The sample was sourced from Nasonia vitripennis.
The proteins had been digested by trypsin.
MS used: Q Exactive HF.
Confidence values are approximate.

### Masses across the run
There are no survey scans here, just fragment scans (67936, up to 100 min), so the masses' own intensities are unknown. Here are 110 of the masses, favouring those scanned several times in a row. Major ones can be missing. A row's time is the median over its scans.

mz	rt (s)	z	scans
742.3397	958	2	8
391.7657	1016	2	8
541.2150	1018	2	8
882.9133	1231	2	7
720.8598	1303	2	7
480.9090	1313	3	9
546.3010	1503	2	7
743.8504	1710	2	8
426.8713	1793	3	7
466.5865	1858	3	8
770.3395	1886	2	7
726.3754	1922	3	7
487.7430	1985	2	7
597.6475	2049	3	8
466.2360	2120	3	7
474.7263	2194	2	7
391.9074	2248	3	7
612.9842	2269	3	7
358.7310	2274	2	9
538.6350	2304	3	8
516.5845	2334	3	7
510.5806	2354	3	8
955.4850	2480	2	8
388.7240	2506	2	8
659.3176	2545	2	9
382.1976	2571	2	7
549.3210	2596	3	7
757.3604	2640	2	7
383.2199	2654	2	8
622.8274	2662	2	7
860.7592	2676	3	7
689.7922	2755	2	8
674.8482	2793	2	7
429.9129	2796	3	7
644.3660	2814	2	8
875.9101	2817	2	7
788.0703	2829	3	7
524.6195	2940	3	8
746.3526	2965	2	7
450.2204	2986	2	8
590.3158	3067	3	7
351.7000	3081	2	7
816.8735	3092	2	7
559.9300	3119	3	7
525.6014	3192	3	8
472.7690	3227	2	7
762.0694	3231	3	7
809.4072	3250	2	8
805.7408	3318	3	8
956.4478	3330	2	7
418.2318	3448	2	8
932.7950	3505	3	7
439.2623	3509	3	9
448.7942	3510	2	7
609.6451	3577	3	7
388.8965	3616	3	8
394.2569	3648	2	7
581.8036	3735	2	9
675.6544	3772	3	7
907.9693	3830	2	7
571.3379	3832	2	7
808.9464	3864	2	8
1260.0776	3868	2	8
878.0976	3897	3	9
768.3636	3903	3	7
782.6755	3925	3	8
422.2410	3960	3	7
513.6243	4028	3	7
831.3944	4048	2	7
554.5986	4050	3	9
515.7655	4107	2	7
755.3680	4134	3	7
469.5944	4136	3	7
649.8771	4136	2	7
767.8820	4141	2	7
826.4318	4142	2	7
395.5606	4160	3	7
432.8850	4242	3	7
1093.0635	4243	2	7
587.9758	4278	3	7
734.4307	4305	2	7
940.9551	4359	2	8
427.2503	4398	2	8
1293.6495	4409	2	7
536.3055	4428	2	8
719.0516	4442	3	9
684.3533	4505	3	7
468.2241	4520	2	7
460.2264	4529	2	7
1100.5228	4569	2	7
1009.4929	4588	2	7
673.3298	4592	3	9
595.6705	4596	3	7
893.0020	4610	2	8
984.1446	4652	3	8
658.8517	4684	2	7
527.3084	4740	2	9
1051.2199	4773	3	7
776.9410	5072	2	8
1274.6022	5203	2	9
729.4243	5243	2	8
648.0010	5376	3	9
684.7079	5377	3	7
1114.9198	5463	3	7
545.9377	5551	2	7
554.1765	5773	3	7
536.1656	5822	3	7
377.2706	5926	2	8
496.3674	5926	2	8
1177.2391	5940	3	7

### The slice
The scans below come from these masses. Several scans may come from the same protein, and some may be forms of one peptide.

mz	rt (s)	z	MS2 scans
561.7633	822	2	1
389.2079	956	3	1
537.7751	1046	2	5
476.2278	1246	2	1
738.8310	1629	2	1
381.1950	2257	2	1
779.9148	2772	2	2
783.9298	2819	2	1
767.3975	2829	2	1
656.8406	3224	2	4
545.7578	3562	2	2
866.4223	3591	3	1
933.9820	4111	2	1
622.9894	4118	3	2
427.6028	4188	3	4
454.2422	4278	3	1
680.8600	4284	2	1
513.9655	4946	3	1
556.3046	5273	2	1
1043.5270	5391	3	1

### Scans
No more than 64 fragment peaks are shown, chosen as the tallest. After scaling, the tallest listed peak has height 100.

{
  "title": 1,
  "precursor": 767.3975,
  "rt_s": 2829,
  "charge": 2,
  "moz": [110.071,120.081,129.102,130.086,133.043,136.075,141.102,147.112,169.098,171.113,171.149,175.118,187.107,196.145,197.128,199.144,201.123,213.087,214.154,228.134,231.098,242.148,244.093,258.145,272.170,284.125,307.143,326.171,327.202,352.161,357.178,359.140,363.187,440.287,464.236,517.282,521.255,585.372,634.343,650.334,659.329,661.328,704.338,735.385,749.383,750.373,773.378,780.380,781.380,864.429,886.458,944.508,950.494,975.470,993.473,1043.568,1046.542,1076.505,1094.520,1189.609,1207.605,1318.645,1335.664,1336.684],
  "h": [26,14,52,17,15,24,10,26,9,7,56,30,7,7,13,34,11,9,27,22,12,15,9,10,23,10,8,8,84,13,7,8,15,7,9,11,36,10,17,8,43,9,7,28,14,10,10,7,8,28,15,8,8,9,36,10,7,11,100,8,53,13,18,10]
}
Labelled peaks:
y1 +K	147.112
y3 +SE	363.187
y4 +T	464.236
y5 +G	521.255
y6 +L	634.343
y7 +T	735.385
y8 +E	864.429
y9 +E	993.473
y10 +T	1094.520
y11 +I	1207.605
y12 +Q	1335.664
b2 +VV	199.144
b3 +Q	327.202
b4 +I	440.287
y1-H2O	129.102
y1-NH3	130.086
y2-H2O	258.145
y9-H2O	975.470
y10-H2O	1076.505
y12-NH3	1318.645
y12-H2O^2	659.329
a2	171.149
internal LG	171.113
internal TE-H2O	213.087
internal QI-CO	214.154
internal VQ	228.134
internal TE	231.098
internal QI	242.148
Assignment: VVQITEETLGTSEK
P(correct): 0.90

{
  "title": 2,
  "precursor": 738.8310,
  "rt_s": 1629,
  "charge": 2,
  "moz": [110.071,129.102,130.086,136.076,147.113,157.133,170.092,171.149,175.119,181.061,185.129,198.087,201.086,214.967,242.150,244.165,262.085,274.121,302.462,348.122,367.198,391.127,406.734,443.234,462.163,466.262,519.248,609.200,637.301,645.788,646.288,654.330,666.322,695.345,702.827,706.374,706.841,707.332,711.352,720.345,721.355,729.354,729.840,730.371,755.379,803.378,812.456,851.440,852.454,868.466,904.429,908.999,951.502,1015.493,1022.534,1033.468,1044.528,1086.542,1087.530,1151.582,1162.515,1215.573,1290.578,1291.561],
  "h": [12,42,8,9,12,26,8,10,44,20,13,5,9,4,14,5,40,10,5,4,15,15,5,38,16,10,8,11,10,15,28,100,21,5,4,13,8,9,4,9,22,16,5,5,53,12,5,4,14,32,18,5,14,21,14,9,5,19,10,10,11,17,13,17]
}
Labelled peaks:
y1 +R	175.119
y4 +PGN	443.234
y6 +PN	654.330
y7 +T	755.379
y8 +L	868.466
y9 +M[Oxidation]	1015.493
y10 +A	1086.542
y11 +E	1215.573
b2 +NM[Oxidation]	262.085
b3 +E	391.127
b4 +A	462.163
b5 +M[Oxidation]	609.200
y6-NH3	637.301
y8-NH3	851.440
y9-CH4SO	951.502
y10-CH4SO	1022.534
y11-CH4SO	1151.582
b2-CH4SO	198.087
internal EA	201.086
internal M[Oxidation]EA	348.122
Assignment: NM[Oxidation]EAM[Oxidation]LTPNPGNR
P(correct): 0.99
Apparently also in the isolation window: ALGAEETHFQSER (2+), giving b2 185.129, b3 242.150, y4 519.248, y5 666.322, y6 803.378, y7 904.429, y8 1033.468, y9 1162.515

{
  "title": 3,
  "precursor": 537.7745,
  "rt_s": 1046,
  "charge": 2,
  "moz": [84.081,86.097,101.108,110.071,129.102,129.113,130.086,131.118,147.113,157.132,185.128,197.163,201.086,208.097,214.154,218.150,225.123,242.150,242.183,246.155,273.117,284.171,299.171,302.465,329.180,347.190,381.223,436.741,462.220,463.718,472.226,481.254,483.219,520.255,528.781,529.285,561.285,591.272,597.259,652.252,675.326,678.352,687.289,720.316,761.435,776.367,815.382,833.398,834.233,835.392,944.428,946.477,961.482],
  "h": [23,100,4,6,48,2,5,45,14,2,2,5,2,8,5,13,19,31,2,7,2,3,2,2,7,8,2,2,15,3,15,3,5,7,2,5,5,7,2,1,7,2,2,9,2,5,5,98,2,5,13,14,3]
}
Labelled peaks:
y1 +K	147.113
y2 +A	218.150
y3 +E	347.190
y4 +D	462.220
y5 +V	561.285
y6 +N	675.326
y7 +T	776.367
y8 +G	833.398
b2 +LQ	242.150
b3 +G	299.171
y1-H2O	129.102
y1-NH3	130.086
y3-H2O	329.180
y8-H2O	815.382
y9-NH3	944.428
y9-H2O^2	472.226
b2-NH3	225.123
a2	214.154
internal EA	201.086
internal GTN	273.117
Imm-K-NH3	84.081
Imm-L/I	86.097
Imm-K	101.108
Assignment: LQGTNVDEAK
P(correct): 0.99

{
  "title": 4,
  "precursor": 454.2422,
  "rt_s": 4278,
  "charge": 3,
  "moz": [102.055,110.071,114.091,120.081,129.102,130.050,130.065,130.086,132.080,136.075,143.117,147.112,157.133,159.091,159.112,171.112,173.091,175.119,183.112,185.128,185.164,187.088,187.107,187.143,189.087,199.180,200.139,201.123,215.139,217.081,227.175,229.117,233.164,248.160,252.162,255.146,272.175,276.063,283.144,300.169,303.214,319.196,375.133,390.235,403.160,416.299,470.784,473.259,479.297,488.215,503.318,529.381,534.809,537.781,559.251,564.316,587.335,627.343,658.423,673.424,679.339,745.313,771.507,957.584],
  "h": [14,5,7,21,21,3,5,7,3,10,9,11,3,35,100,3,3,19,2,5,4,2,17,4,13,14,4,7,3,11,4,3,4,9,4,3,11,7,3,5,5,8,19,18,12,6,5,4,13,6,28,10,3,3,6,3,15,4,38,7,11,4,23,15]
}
Labelled peaks:
y1 +K	147.112
y2 +T	248.160
y3 +A	319.196
y4 +A	390.235
y5 +I	503.318
y5^2	252.162
y7 +GI	673.424
b2 +C[Carbamidomethyl]D	276.063
b3 +V	375.133
b4 +I	488.215
b5 +A	559.251
b7 +EG	745.313
y1-H2O	129.102
y1-NH3	130.086
y4-NH3^2	187.107
y11-NH3^2	534.809
Imm-E	102.055
Assignment: C[Carbamidomethyl]DVIAEGIIAATK
P(correct): 0.99
Apparently also in the isolation window: SVSEWIEIIKR (3+), giving y1 175.119, y2 303.214, y3 416.299, y4 529.381, y5 658.423, y6 771.507, y7 957.584

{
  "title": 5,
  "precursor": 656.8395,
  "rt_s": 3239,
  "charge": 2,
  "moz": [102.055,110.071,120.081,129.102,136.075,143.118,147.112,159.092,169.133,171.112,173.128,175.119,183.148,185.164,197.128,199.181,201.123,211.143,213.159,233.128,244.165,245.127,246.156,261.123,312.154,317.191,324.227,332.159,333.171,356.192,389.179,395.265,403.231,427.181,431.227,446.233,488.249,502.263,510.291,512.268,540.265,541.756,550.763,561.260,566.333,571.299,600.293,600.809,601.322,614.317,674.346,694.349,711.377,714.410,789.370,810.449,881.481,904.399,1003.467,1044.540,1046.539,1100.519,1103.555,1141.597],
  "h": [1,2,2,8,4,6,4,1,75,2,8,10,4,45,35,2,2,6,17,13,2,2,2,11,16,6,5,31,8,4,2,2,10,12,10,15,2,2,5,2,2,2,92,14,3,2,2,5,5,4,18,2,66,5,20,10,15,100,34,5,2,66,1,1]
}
Labelled peaks:
y1 +R	175.119
y2 +A	246.156
y3 +A	317.191
y4 +E	446.233
y5 +D	561.260
y6 +L	674.346
y7 +D	789.370
y8 +D	904.399
y9 +V	1003.467
y10 +P	1100.519
y10^2	550.763
y11^2 +V	600.293
b2 +IV	213.159
y10-H2O^2	541.756
a2	185.164
internal VP-CO	169.133
internal VP	197.128
internal PVD	312.154
internal PVDD	427.181
internal PVDDL	540.265
Imm-E	102.055
Assignment: IVPVDDLDEAAR
P(correct): 0.99

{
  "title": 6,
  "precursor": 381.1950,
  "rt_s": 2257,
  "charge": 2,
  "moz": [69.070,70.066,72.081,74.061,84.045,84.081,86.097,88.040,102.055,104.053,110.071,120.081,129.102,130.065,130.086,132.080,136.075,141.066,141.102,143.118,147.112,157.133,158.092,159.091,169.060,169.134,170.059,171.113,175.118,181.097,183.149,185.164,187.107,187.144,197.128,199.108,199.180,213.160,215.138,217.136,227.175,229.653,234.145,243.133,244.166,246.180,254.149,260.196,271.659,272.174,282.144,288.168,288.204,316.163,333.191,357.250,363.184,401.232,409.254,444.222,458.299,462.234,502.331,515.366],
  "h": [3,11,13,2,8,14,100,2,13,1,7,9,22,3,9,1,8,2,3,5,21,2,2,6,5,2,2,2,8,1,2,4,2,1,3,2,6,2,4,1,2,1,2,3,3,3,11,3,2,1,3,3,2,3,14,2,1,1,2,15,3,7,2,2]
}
Labelled peaks: none made
Assignment: none found

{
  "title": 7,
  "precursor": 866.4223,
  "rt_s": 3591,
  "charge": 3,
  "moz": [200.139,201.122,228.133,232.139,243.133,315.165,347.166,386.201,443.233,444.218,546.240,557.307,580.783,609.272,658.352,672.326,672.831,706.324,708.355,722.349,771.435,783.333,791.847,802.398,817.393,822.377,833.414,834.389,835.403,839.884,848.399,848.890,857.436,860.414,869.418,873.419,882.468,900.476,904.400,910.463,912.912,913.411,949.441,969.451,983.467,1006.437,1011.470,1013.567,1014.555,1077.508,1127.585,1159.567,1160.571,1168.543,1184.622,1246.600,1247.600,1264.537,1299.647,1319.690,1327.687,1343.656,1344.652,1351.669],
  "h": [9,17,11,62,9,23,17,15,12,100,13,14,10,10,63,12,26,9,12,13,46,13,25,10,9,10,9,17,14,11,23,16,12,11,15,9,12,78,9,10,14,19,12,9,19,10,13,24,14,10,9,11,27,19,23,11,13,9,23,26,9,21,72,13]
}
Labelled peaks: none made
Assignment: no confident match

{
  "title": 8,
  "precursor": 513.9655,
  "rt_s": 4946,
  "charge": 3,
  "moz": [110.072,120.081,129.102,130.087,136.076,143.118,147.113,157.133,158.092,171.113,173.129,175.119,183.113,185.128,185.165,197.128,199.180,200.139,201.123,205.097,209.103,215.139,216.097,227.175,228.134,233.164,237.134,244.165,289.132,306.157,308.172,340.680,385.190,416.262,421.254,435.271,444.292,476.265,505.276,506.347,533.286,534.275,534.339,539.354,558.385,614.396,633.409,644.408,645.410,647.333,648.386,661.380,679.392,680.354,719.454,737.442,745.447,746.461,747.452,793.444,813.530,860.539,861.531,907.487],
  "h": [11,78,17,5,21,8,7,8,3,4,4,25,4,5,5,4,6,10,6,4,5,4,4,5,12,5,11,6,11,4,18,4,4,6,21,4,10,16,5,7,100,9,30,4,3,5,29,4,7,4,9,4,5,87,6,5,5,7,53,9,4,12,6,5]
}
Labelled peaks:
y1 +R	175.119
y2 +M	306.157
y4 +GI	476.265
y5 +G	533.286
y6 +F	680.354
y6^2	340.680
y7 +I	793.444
y8 +N	907.487
b2 +VH	237.134
b3 +A	308.172
b4 +L	421.254
b5 +L	534.339
b6 +V	633.409
b7 +N	747.452
b8 +I	860.539
y1-NH3	158.092
y2-NH3	289.132
a5	506.347
a7	719.454
internal GI-CO	143.118
internal AL-CO	157.133
internal GI	171.113
internal AL	185.128
internal LL-CO	199.180
internal NI-CO	200.139
internal FG	205.097
internal HA	209.103
internal LL	227.175
internal NI	228.134
internal HALL	435.271
Imm-H	110.072
Imm-F	120.081
Assignment: VHALLVNIFGGIMR
P(correct): 0.99

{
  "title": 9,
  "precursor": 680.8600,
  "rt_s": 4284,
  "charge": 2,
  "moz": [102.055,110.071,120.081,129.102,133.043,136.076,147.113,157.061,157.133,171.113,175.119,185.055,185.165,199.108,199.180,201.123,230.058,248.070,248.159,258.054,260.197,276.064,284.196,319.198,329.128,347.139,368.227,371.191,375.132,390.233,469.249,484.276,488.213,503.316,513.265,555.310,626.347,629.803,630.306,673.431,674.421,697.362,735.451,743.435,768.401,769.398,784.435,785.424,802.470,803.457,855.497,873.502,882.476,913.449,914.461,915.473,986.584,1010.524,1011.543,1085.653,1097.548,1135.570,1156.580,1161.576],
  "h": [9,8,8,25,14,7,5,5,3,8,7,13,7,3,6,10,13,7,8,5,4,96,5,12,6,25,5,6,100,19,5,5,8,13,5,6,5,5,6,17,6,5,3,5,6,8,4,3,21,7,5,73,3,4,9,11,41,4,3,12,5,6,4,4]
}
Same neutral mass as scan 4, at another charge and at about the same time. Shared peaks include scan 4's b3, b4, y1, y2, y3, y4, y5 and y7.
Labelled peaks:
y1 +K	147.113
y2 +T	248.159
y3 +A	319.198
y4 +A	390.233
y5 +I	503.316
y7 +GI	673.431
y8 +E	802.470
y9 +A	873.502
y10 +I	986.584
y11 +V	1085.653
b2 +C[Carbamidomethyl]D	276.064
b3 +V	375.132
b4 +I	488.213
y1-H2O	129.102
y9-H2O	855.497
b2-H2O	258.054
a1	133.043
a2	248.070
a3	347.139
internal GI	171.113
internal VIA	284.196
internal IAEG	371.191
Imm-E	102.055
Assignment: C[Carbamidomethyl]DVIAEGIIAATK
P(correct): 0.99
Apparently also in the isolation window: KLEADINELEIALDHANK (3+), giving y4 469.249, y6 697.362, y7 768.401, y9 1010.524

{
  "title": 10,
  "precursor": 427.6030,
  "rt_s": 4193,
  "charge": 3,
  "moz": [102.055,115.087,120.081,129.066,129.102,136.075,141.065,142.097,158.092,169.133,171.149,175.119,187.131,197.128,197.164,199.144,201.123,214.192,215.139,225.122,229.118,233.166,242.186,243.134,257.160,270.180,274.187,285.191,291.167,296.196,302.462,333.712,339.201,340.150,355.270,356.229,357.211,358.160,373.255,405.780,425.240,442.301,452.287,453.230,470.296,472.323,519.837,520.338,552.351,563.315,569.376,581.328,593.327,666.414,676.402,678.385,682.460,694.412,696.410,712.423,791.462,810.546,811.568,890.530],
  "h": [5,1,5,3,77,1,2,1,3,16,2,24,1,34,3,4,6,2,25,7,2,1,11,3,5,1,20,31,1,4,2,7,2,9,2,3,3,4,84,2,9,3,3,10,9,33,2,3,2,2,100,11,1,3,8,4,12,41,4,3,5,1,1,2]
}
Labelled peaks:
y1 +R	175.119
y2 +V	274.187
y3 +V	373.255
y3^2	187.131
y4 +V	472.323
y5 +P	569.376
y5^2	285.191
y6 +I	682.460
y7^2 +K	405.780
y9^2 +DL	519.837
b2 +EL	243.134
b3 +D	358.160
b6 +LKI	712.423
y1-NH3	158.092
y2-NH3	257.160
y3-NH3	356.229
y5-NH3	552.351
b2-H2O	225.122
b3-H2O	340.150
b4-H2O	453.230
b5-H2O	581.328
b5-H2O^2	291.167
b6-H2O	694.412
b7-H2O	791.462
b8-H2O	890.530
a1	102.055
a2	215.139
internal PV-CO	169.133
internal VV-CO	171.149
internal PV	197.128
internal VV	199.144
internal LD-CO	201.123
internal LK-CO	214.192
internal LD	229.118
internal LK	242.186
internal PVV	296.196
internal LKI	355.270
internal DLK	357.211
internal LDLK	470.296
Assignment: ELDLKIPVVVR
P(correct): 0.99

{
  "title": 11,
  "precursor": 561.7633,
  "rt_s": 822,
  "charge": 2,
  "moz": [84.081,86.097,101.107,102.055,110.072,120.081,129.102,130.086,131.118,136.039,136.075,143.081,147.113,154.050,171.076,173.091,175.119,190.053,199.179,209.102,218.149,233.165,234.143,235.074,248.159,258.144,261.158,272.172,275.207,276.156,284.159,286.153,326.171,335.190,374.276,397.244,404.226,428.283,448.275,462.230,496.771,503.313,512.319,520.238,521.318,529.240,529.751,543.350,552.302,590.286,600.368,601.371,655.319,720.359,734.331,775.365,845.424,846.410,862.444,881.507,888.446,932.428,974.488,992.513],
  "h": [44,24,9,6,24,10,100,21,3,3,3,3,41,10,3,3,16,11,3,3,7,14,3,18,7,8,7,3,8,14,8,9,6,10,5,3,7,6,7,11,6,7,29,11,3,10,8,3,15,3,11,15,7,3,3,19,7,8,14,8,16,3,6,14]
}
Labelled peaks:
y1 +R	175.119
y4 +SAE	462.230
y5 +Q	590.286
y7 +GQ	775.365
y8 +L	888.446
b2 +SM[Oxidation]	235.074
y2-H2O	286.153
b2-CH4SO	171.076
b3-CH4SO	284.159
Imm-L/I	86.097
Imm-E	102.055
Assignment: SM[Oxidation]LGQQSAER
P(correct): 0.99
Apparently also in the isolation window: KFEDPEVKK (2+), giving y1 147.113, y2 275.207, y3 374.276, y4 503.313, b4 520.238, y5 600.368

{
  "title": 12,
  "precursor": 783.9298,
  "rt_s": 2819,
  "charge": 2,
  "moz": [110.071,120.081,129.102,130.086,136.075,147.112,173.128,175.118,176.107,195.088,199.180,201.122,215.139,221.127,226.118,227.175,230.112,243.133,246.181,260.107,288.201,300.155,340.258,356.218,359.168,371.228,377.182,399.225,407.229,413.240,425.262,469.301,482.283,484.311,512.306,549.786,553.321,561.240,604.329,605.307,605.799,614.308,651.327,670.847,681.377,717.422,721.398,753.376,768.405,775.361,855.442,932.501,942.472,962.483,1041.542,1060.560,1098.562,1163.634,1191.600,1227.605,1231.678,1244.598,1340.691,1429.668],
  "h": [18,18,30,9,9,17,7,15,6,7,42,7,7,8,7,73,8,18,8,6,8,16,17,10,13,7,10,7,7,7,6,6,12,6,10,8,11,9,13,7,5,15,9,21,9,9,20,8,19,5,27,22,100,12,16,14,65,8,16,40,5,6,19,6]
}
Labelled peaks:
y1 +R	175.118
y2 +L	288.201
y3 +H	425.262
y4 +G	482.283
y5 +A	553.321
y6 +Q	681.377
y7 +S	768.405
y8 +S	855.442
y9 +S	942.472
y10 +V	1041.542
y11 +G	1098.562
y11^2	549.786
y12 +E	1227.605
y12^2	614.308
y13 +L	1340.691
y13^2	670.847
b2 +LL	227.175
b3 +L	340.258
b4 +E	469.301
a2	199.180
internal GH	195.088
internal LE-CO	215.139
internal LE	243.133
internal LEG	300.155
internal LLE	356.218
internal LEGV	399.225
internal LLEG	413.240
Imm-H	110.071
Assignment: LLLEGVSSSQAGHLR
P(correct): 0.99

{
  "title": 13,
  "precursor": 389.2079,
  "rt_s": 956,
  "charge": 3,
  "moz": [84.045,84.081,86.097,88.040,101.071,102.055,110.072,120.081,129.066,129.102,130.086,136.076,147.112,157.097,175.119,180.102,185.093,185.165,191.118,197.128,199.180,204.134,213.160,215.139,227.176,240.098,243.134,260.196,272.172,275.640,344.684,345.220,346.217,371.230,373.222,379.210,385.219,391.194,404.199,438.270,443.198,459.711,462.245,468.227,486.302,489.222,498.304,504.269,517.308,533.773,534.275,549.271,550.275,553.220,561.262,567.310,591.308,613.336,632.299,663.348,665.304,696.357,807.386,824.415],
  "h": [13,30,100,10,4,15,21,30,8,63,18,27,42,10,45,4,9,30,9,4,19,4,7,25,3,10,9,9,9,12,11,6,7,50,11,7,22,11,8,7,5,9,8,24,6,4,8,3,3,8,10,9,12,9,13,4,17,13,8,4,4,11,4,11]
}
Labelled peaks:
y1 +R	175.119
y4 +SC[Carbamidomethyl]K	550.275
y4^2	275.640
y5 +D	665.304
b3 +RLD	385.219
b4 +L	498.304
b5 +D	613.336
Imm-K-NH3	84.081
Imm-L/I	86.097
Imm-D	88.040
Assignment: RLDLDSC[Carbamidomethyl]KR at M+3
P(correct): 0.95

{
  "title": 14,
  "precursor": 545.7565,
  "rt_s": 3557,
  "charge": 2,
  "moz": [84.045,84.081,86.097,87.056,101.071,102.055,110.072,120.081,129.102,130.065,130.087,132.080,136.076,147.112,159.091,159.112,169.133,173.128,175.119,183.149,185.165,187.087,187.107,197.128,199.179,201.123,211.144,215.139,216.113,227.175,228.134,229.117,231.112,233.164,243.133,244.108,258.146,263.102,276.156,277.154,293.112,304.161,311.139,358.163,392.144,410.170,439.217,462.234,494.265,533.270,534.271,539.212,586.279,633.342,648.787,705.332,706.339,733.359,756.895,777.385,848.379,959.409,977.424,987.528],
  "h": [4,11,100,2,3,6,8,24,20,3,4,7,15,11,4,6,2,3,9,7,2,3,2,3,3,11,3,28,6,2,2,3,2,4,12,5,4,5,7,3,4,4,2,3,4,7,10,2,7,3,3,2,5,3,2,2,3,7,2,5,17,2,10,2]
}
Labelled peaks:
y1 +K	147.112
y2 +E	276.156
y3 +Y	439.217
y4 +F	586.279
y5 +F	733.359
y6 +D	848.379
y7 +E	977.424
b2 +IE	243.133
b3 +D	358.163
y1-H2O	129.102
y1-NH3	130.087
y2-H2O	258.146
y7-H2O	959.409
a2	215.139
internal DF	263.102
internal YE	293.112
internal FY	311.139
internal EDF	392.144
internal DFF	410.170
internal EDFF	539.212
Imm-E-H2O	84.045
Imm-K-NH3	84.081
Imm-L/I	86.097
Imm-E	102.055
Imm-F	120.081
Imm-Y	136.076
Assignment: IEDFFYEK
P(correct): 0.99

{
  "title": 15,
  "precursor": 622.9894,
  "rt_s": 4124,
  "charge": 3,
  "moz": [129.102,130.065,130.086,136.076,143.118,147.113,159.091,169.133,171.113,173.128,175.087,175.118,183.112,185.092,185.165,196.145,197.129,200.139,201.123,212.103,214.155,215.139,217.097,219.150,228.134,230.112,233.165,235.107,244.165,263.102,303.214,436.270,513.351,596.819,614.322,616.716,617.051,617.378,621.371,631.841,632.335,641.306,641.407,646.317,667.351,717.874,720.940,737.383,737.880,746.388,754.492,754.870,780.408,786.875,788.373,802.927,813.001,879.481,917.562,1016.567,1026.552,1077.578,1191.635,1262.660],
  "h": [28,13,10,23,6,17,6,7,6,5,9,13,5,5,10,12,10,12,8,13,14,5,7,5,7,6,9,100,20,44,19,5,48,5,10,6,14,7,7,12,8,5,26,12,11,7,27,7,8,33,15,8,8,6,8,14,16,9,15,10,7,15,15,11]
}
Labelled peaks:
y1 +K	147.113
y2 +R	303.214
y4 +PL	513.351
y5 +Q	641.407
y6 +I	754.492
y7 +Y	917.562
y8 +C[Carbamidomethyl]	1077.578
y9 +N	1191.635
y10 +A	1262.660
y10^2	631.841
y11^2 +A	667.351
y12^2 +T	717.874
y13^2 +G	746.388
y14^2 +I	802.927
b2 +DF	263.102
y1-H2O	129.102
y1-NH3	130.086
y3-NH3^2	200.139
y13-H2O^2	737.383
y13-NH3^2	737.880
a2	235.107
internal IG-CO	143.118
internal IG	171.113
internal GTA-H2O	212.103
internal GTA	230.112
Imm-Y	136.076
Assignment: DFIGTAANC[Carbamidomethyl]YIQPLRK
P(correct): 0.99

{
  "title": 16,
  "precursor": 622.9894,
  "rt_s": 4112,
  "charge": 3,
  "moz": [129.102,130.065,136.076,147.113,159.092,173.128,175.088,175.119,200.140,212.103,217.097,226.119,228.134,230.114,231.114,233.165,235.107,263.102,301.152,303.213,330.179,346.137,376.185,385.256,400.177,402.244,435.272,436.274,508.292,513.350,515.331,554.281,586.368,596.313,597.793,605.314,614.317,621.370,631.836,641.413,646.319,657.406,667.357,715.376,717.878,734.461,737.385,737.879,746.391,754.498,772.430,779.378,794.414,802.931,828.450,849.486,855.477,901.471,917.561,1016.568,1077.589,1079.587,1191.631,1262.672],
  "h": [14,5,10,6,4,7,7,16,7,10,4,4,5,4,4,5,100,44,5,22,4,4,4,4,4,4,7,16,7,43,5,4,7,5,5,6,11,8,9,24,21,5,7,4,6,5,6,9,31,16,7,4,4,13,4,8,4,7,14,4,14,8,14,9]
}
Same precursor as scan 15 and at about the same time. Recurring here: that scan's y8, y9, y10, y10^2, y11^2, y12^2, y13^2 and y14^2.
Labelled peaks:
y1 +K	147.113
y2 +R	303.213
y4 +PL	513.350
y5 +Q	641.413
y6 +I	754.498
y7 +Y	917.561
y8 +C[Carbamidomethyl]	1077.589
y9 +N	1191.631
y9^2	596.313
y10 +A	1262.672
y10^2	631.836
y11^2 +A	667.357
y12^2 +T	717.878
y13^2 +G	746.391
y14^2 +I	802.931
b2 +DF	263.102
b3 +I	376.185
y1-H2O	129.102
y3-NH3^2	200.140
y13-H2O^2	737.385
y13-NH3^2	737.879
y14-NH3^2	794.414
a2	235.107
internal GTA-H2O	212.103
internal QP	226.119
internal GTA	230.114
internal GTAA	301.152
Imm-Y	136.076
Assignment: DFIGTAANC[Carbamidomethyl]YIQPLRK
P(correct): 0.99

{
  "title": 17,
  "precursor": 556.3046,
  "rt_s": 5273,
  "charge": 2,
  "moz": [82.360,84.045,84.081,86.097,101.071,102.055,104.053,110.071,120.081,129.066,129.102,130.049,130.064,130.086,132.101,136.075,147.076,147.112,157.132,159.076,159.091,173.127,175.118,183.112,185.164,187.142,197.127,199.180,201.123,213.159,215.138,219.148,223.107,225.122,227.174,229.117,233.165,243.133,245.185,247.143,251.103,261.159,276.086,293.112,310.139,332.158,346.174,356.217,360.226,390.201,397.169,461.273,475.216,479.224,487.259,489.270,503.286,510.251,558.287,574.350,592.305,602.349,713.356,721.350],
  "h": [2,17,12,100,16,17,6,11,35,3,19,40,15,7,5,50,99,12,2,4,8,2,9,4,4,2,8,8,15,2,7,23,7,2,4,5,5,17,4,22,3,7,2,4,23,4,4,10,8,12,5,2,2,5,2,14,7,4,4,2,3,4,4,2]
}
Labelled peaks:
y1 +Q	147.076
y2 +Y	310.139
y3 +S	397.169
y4 +L	510.251
b2 +VF	247.143
b3 +L	360.226
b4 +E	489.270
b5 +I	602.349
y1-H2O	129.066
y1-NH3	130.049
y2-NH3	293.112
a2	219.148
a4	461.273
internal LS-CO	173.127
internal LS-H2O	183.112
internal IL-CO	199.180
internal LS	201.123
internal LE-CO	215.138
internal SY-CO	223.107
internal LE-H2O	225.122
internal IL	227.174
internal FL-CO	233.165
internal LE	243.133
internal SY	251.103
internal FL	261.159
internal LEI	356.217
internal FLE	390.201
internal FLEI	503.286
Imm-E-H2O	84.045
Imm-L/I	86.097
Imm-Q	101.071
Imm-E	102.055
Imm-F	120.081
Imm-Y	136.075
Assignment: VFLEILSYQ
P(correct): 0.99

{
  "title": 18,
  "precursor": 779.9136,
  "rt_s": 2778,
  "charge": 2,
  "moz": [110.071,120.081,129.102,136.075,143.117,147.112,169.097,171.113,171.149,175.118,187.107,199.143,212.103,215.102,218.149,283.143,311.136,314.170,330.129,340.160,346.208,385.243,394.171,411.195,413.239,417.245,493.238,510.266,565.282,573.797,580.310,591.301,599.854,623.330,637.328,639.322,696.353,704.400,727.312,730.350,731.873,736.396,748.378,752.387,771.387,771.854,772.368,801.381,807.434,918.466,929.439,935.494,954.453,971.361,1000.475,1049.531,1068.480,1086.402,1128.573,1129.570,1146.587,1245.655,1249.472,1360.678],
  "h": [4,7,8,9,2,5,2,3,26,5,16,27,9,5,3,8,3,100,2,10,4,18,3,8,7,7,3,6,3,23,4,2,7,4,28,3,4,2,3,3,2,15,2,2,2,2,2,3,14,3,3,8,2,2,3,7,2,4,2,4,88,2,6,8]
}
Labelled peaks:
y1 +K	147.112
y2 +A	218.149
y4 +GA	346.208
y5 +A	417.245
y6 +Y	580.310
y7 +G	637.328
y8 +V	736.396
y9 +A	807.434
y10 +Q	935.494
y11 +N	1049.531
y12 +P	1146.587
y12^2	573.797
y13 +V	1245.655
y13^2	623.330
y14 +D	1360.678
b2 +VV	199.143
b3 +D	314.170
b4 +V	413.239
b7 +PNQ	752.387
y1-H2O	129.102
y10-NH3	918.466
y12-NH3	1129.570
y12-NH3^2	565.282
a2	171.149
a4	385.243
internal AV-CO	143.117
internal AV	171.113
internal VD-CO	187.107
internal PN	212.103
internal VD	215.102
internal PNQ	340.160
internal PNQA	411.195
internal PNQAV	510.266
Imm-Y	136.075
Assignment: VVDVPNQAVGYAGAAK
P(correct): 0.99

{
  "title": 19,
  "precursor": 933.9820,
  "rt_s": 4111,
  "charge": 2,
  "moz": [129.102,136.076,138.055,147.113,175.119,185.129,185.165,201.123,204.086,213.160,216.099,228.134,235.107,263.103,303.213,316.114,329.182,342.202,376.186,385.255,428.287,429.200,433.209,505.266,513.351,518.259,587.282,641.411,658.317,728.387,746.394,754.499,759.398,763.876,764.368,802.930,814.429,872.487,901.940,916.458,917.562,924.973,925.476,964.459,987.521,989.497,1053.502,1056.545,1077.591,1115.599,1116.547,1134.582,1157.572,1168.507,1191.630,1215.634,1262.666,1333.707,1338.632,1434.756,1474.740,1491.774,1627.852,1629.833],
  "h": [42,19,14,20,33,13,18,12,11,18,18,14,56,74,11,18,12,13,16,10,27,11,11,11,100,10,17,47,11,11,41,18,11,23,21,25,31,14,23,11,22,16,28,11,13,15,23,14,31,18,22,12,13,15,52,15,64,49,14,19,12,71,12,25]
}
Same neutral mass as scan 15, in a different charge state and at about the same time. The peaks in common include that scan's y5, y6, y7, y8, y9, y10, y13^2 and y14^2.
Labelled peaks:
y1 +K	147.113
y2 +R	303.213
y4 +PL	513.351
y5 +Q	641.411
y6 +I	754.499
y7 +Y	917.562
y8 +C[Carbamidomethyl]	1077.591
y9 +N	1191.630
y10 +A	1262.666
y11 +A	1333.707
y12 +T	1434.756
y13 +G	1491.774
y13^2	746.394
y14^2 +I	802.930
b2 +DF	263.103
b3 +I	376.186
b4 +G	433.209
y1-H2O	129.102
y13-NH3	1474.740
b6-H2O	587.282
b7-H2O	658.317
a2	235.107
parent-H2O^2	924.973
parent-NH3^2	925.476
Imm-Y	136.076
Assignment: DFIGTAANC[Carbamidomethyl]YIQPLRK
P(correct): 0.99

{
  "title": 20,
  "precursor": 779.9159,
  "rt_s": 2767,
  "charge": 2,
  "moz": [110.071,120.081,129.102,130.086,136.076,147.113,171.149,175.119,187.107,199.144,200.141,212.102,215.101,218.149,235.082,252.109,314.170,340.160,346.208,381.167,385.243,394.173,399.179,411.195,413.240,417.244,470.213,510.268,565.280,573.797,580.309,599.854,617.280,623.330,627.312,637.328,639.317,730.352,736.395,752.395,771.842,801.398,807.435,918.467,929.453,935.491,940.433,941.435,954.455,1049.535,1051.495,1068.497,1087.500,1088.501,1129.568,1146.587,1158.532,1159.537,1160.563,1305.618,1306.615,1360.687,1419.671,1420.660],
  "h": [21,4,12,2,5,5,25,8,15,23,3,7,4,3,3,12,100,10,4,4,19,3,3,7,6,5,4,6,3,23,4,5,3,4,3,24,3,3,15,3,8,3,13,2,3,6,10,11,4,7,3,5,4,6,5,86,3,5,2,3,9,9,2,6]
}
Same precursor as scan 18 and at about the same time. Recurring here: that scan's y8, y9, y10, y11, y12, y12^2, y13^2 and y14.
Labelled peaks:
y1 +K	147.113
y2 +A	218.149
y4 +GA	346.208
y5 +A	417.244
y6 +Y	580.309
y7 +G	637.328
y8 +V	736.395
y9 +A	807.435
y10 +Q	935.491
y11 +N	1049.535
y12 +P	1146.587
y12^2	573.797
y13^2 +V	623.330
y14 +D	1360.687
b2 +VV	199.144
b3 +D	314.170
b4 +V	413.240
b7 +PNQ	752.395
y1-H2O	129.102
y1-NH3	130.086
y2-H2O	200.141
y10-NH3	918.467
y12-NH3	1129.568
y12-NH3^2	565.280
a2	171.149
a4	385.243
internal VD-CO	187.107
internal PN	212.102
internal VD	215.101
internal PNQ	340.160
internal PNQA	411.195
internal PNQAV	510.268
Imm-Y	136.076
Assignment: VVDVPNQAVGYAGAAK
P(correct): 0.99
Apparently also in the isolation window: HNFAFPSEYTTSR (2+), giving y1 175.119, b2 252.109, b3 399.179, b4 470.213, b5 617.280, y5 627.312, y8 940.433, y9 1087.500, y10 1158.532

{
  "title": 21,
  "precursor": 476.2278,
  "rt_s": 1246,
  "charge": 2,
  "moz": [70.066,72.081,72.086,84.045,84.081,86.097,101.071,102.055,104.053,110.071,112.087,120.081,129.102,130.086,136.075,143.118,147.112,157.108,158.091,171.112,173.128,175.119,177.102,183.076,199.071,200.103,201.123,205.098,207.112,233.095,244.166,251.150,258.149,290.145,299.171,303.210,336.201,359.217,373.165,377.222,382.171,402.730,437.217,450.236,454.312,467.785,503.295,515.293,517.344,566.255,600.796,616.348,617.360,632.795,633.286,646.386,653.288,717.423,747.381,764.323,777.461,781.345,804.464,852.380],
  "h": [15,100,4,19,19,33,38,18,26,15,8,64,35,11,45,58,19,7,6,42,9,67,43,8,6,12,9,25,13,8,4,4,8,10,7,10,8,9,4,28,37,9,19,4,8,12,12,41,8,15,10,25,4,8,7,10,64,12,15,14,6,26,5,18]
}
Labelled peaks:
y1 +R	175.119
y2 +D	290.145
y3 +F	437.217
y4 +E	566.255
y5 +S	653.288
y6 +Q	781.345
y7 +A	852.380
b2 +VA	171.112
b3 +Q	299.171
y1-H2O	157.108
y1-NH3	158.091
y6-NH3	764.323
y6-H2O^2	382.171
a2	143.118
internal AQ	200.103
Imm-V	72.081
Imm-E-H2O	84.045
Imm-Q	101.071
Imm-E	102.055
Imm-R-NH3	112.087
Imm-F	120.081
Assignment: VAQSEFDR
P(correct): 0.90

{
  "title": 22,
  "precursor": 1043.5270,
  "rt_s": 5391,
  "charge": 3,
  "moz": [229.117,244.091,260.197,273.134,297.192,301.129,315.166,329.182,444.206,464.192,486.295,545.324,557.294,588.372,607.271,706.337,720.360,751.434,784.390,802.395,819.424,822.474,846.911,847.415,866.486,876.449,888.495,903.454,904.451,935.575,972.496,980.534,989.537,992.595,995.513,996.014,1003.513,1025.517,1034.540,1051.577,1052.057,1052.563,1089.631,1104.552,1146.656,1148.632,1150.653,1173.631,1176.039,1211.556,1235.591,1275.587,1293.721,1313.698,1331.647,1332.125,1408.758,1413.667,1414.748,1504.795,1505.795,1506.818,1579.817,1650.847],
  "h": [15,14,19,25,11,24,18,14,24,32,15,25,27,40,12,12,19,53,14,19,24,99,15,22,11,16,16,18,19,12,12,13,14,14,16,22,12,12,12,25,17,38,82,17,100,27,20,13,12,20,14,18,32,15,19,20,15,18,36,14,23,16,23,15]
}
Labelled peaks:
y2 +IK	260.197
y6	588.372
y7 +Y	751.434
y8 +A	822.474
y11 +PGI	1089.631
y11^2	545.324
y12 +G	1146.656
y13 +F	1293.721
y14 +D	1408.758
y16 +GN	1579.817
y17 +A	1650.847
b3 +LSN	315.166
b5 +LE	557.294
b6 +Y	720.360
b7 +V	819.424
b8 +G	876.449
b9 +I	989.537
b10 +D	1104.552
b11 +M	1235.591
y15-H2O	1504.795
y20-H2O^2	1003.513
b7-NH3	802.395
b9-NH3	972.496
b12-NH3	1331.647
internal ID	229.117
internal GSAL	329.182
internal SNLE	444.206
y15-H2O M+1	1505.795
Assignment: LSNLEYVGIDMIEAGNDFGPGIAYGSALIK at M+1
P(correct): 0.99

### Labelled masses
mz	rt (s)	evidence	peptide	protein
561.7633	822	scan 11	SM[Oxidation]LGQQSAER	Endophilin-A (A0A7M7QGZ1)
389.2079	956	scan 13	RLDLDSC[Carbamidomethyl]KR at M+3	Endophilin-A (A0A7M7QGZ1)
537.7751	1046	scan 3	LQGTNVDEAK	Succinate--CoA ligase [ADP-forming] subunit beta, mitochondrial (A0A7M7J8D2)
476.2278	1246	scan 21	VAQSEFDR	Endophilin-A (A0A7M7QGZ1)
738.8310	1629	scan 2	NM[Oxidation]EAM[Oxidation]LTPNPGNR	Endophilin-A (A0A7M7QGZ1)
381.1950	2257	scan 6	no label	-
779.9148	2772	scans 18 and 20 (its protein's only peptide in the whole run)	VVDVPNQAVGYAGAAK	NADH-ubiquinone oxidoreductase 9 kDa subunit (A0A7M7G6E2) (rests on one peptide)
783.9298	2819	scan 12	LLLEGVSSSQAGHLR	Endophilin-A (A0A7M7QGZ1)
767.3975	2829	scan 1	VVQITEETLGTSEK	Endophilin-A (A0A7M7QGZ1)
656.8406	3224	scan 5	IVPVDDLDEAAR	Succinate--CoA ligase [ADP-forming] subunit beta, mitochondrial (A0A7M7J8D2)
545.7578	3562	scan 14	IEDFFYEK	Endophilin-A (A0A7M7QGZ1)
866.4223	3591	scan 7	no label	-
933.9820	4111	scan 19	DFIGTAANC[Carbamidomethyl]YIQPLRK	Endophilin-A (A0A7M7QGZ1)
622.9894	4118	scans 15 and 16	DFIGTAANC[Carbamidomethyl]YIQPLRK	Endophilin-A (A0A7M7QGZ1)
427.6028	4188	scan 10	ELDLKIPVVVR	Succinate--CoA ligase [ADP-forming] subunit beta, mitochondrial (A0A7M7J8D2)
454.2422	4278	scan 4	C[Carbamidomethyl]DVIAEGIIAATK	Succinate--CoA ligase [ADP-forming] subunit beta, mitochondrial (A0A7M7J8D2)
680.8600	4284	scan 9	C[Carbamidomethyl]DVIAEGIIAATK	Succinate--CoA ligase [ADP-forming] subunit beta, mitochondrial (A0A7M7J8D2)
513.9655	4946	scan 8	VHALLVNIFGGIMR	Succinate--CoA ligase [ADP-forming] subunit beta, mitochondrial (A0A7M7J8D2)
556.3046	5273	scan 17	VFLEILSYQ	Endophilin-A (A0A7M7QGZ1)
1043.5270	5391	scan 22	LSNLEYVGIDMIEAGNDFGPGIAYGSALIK at M+1	Endophilin-A (A0A7M7QGZ1)

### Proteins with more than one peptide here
- Scans 1, 2, 11, 12, 13, 14, 15, 16, 17, 19, 21 and 22: 10 peptides of Endophilin-A (A0A7M7QGZ1). These scans cover residues 19-32, 59-79, 88-117, 131-146, 166-174, 181-190, 194-201, 208-222 and 324-332 of its 332 residues.
- Scans 3, 4, 5, 8, 9 and 10: 5 peptides of Succinate--CoA ligase [ADP-forming] subunit beta, mitochondrial (A0A7M7J8D2). These scans cover residues 818-865 and 875-886 of its 913 residues.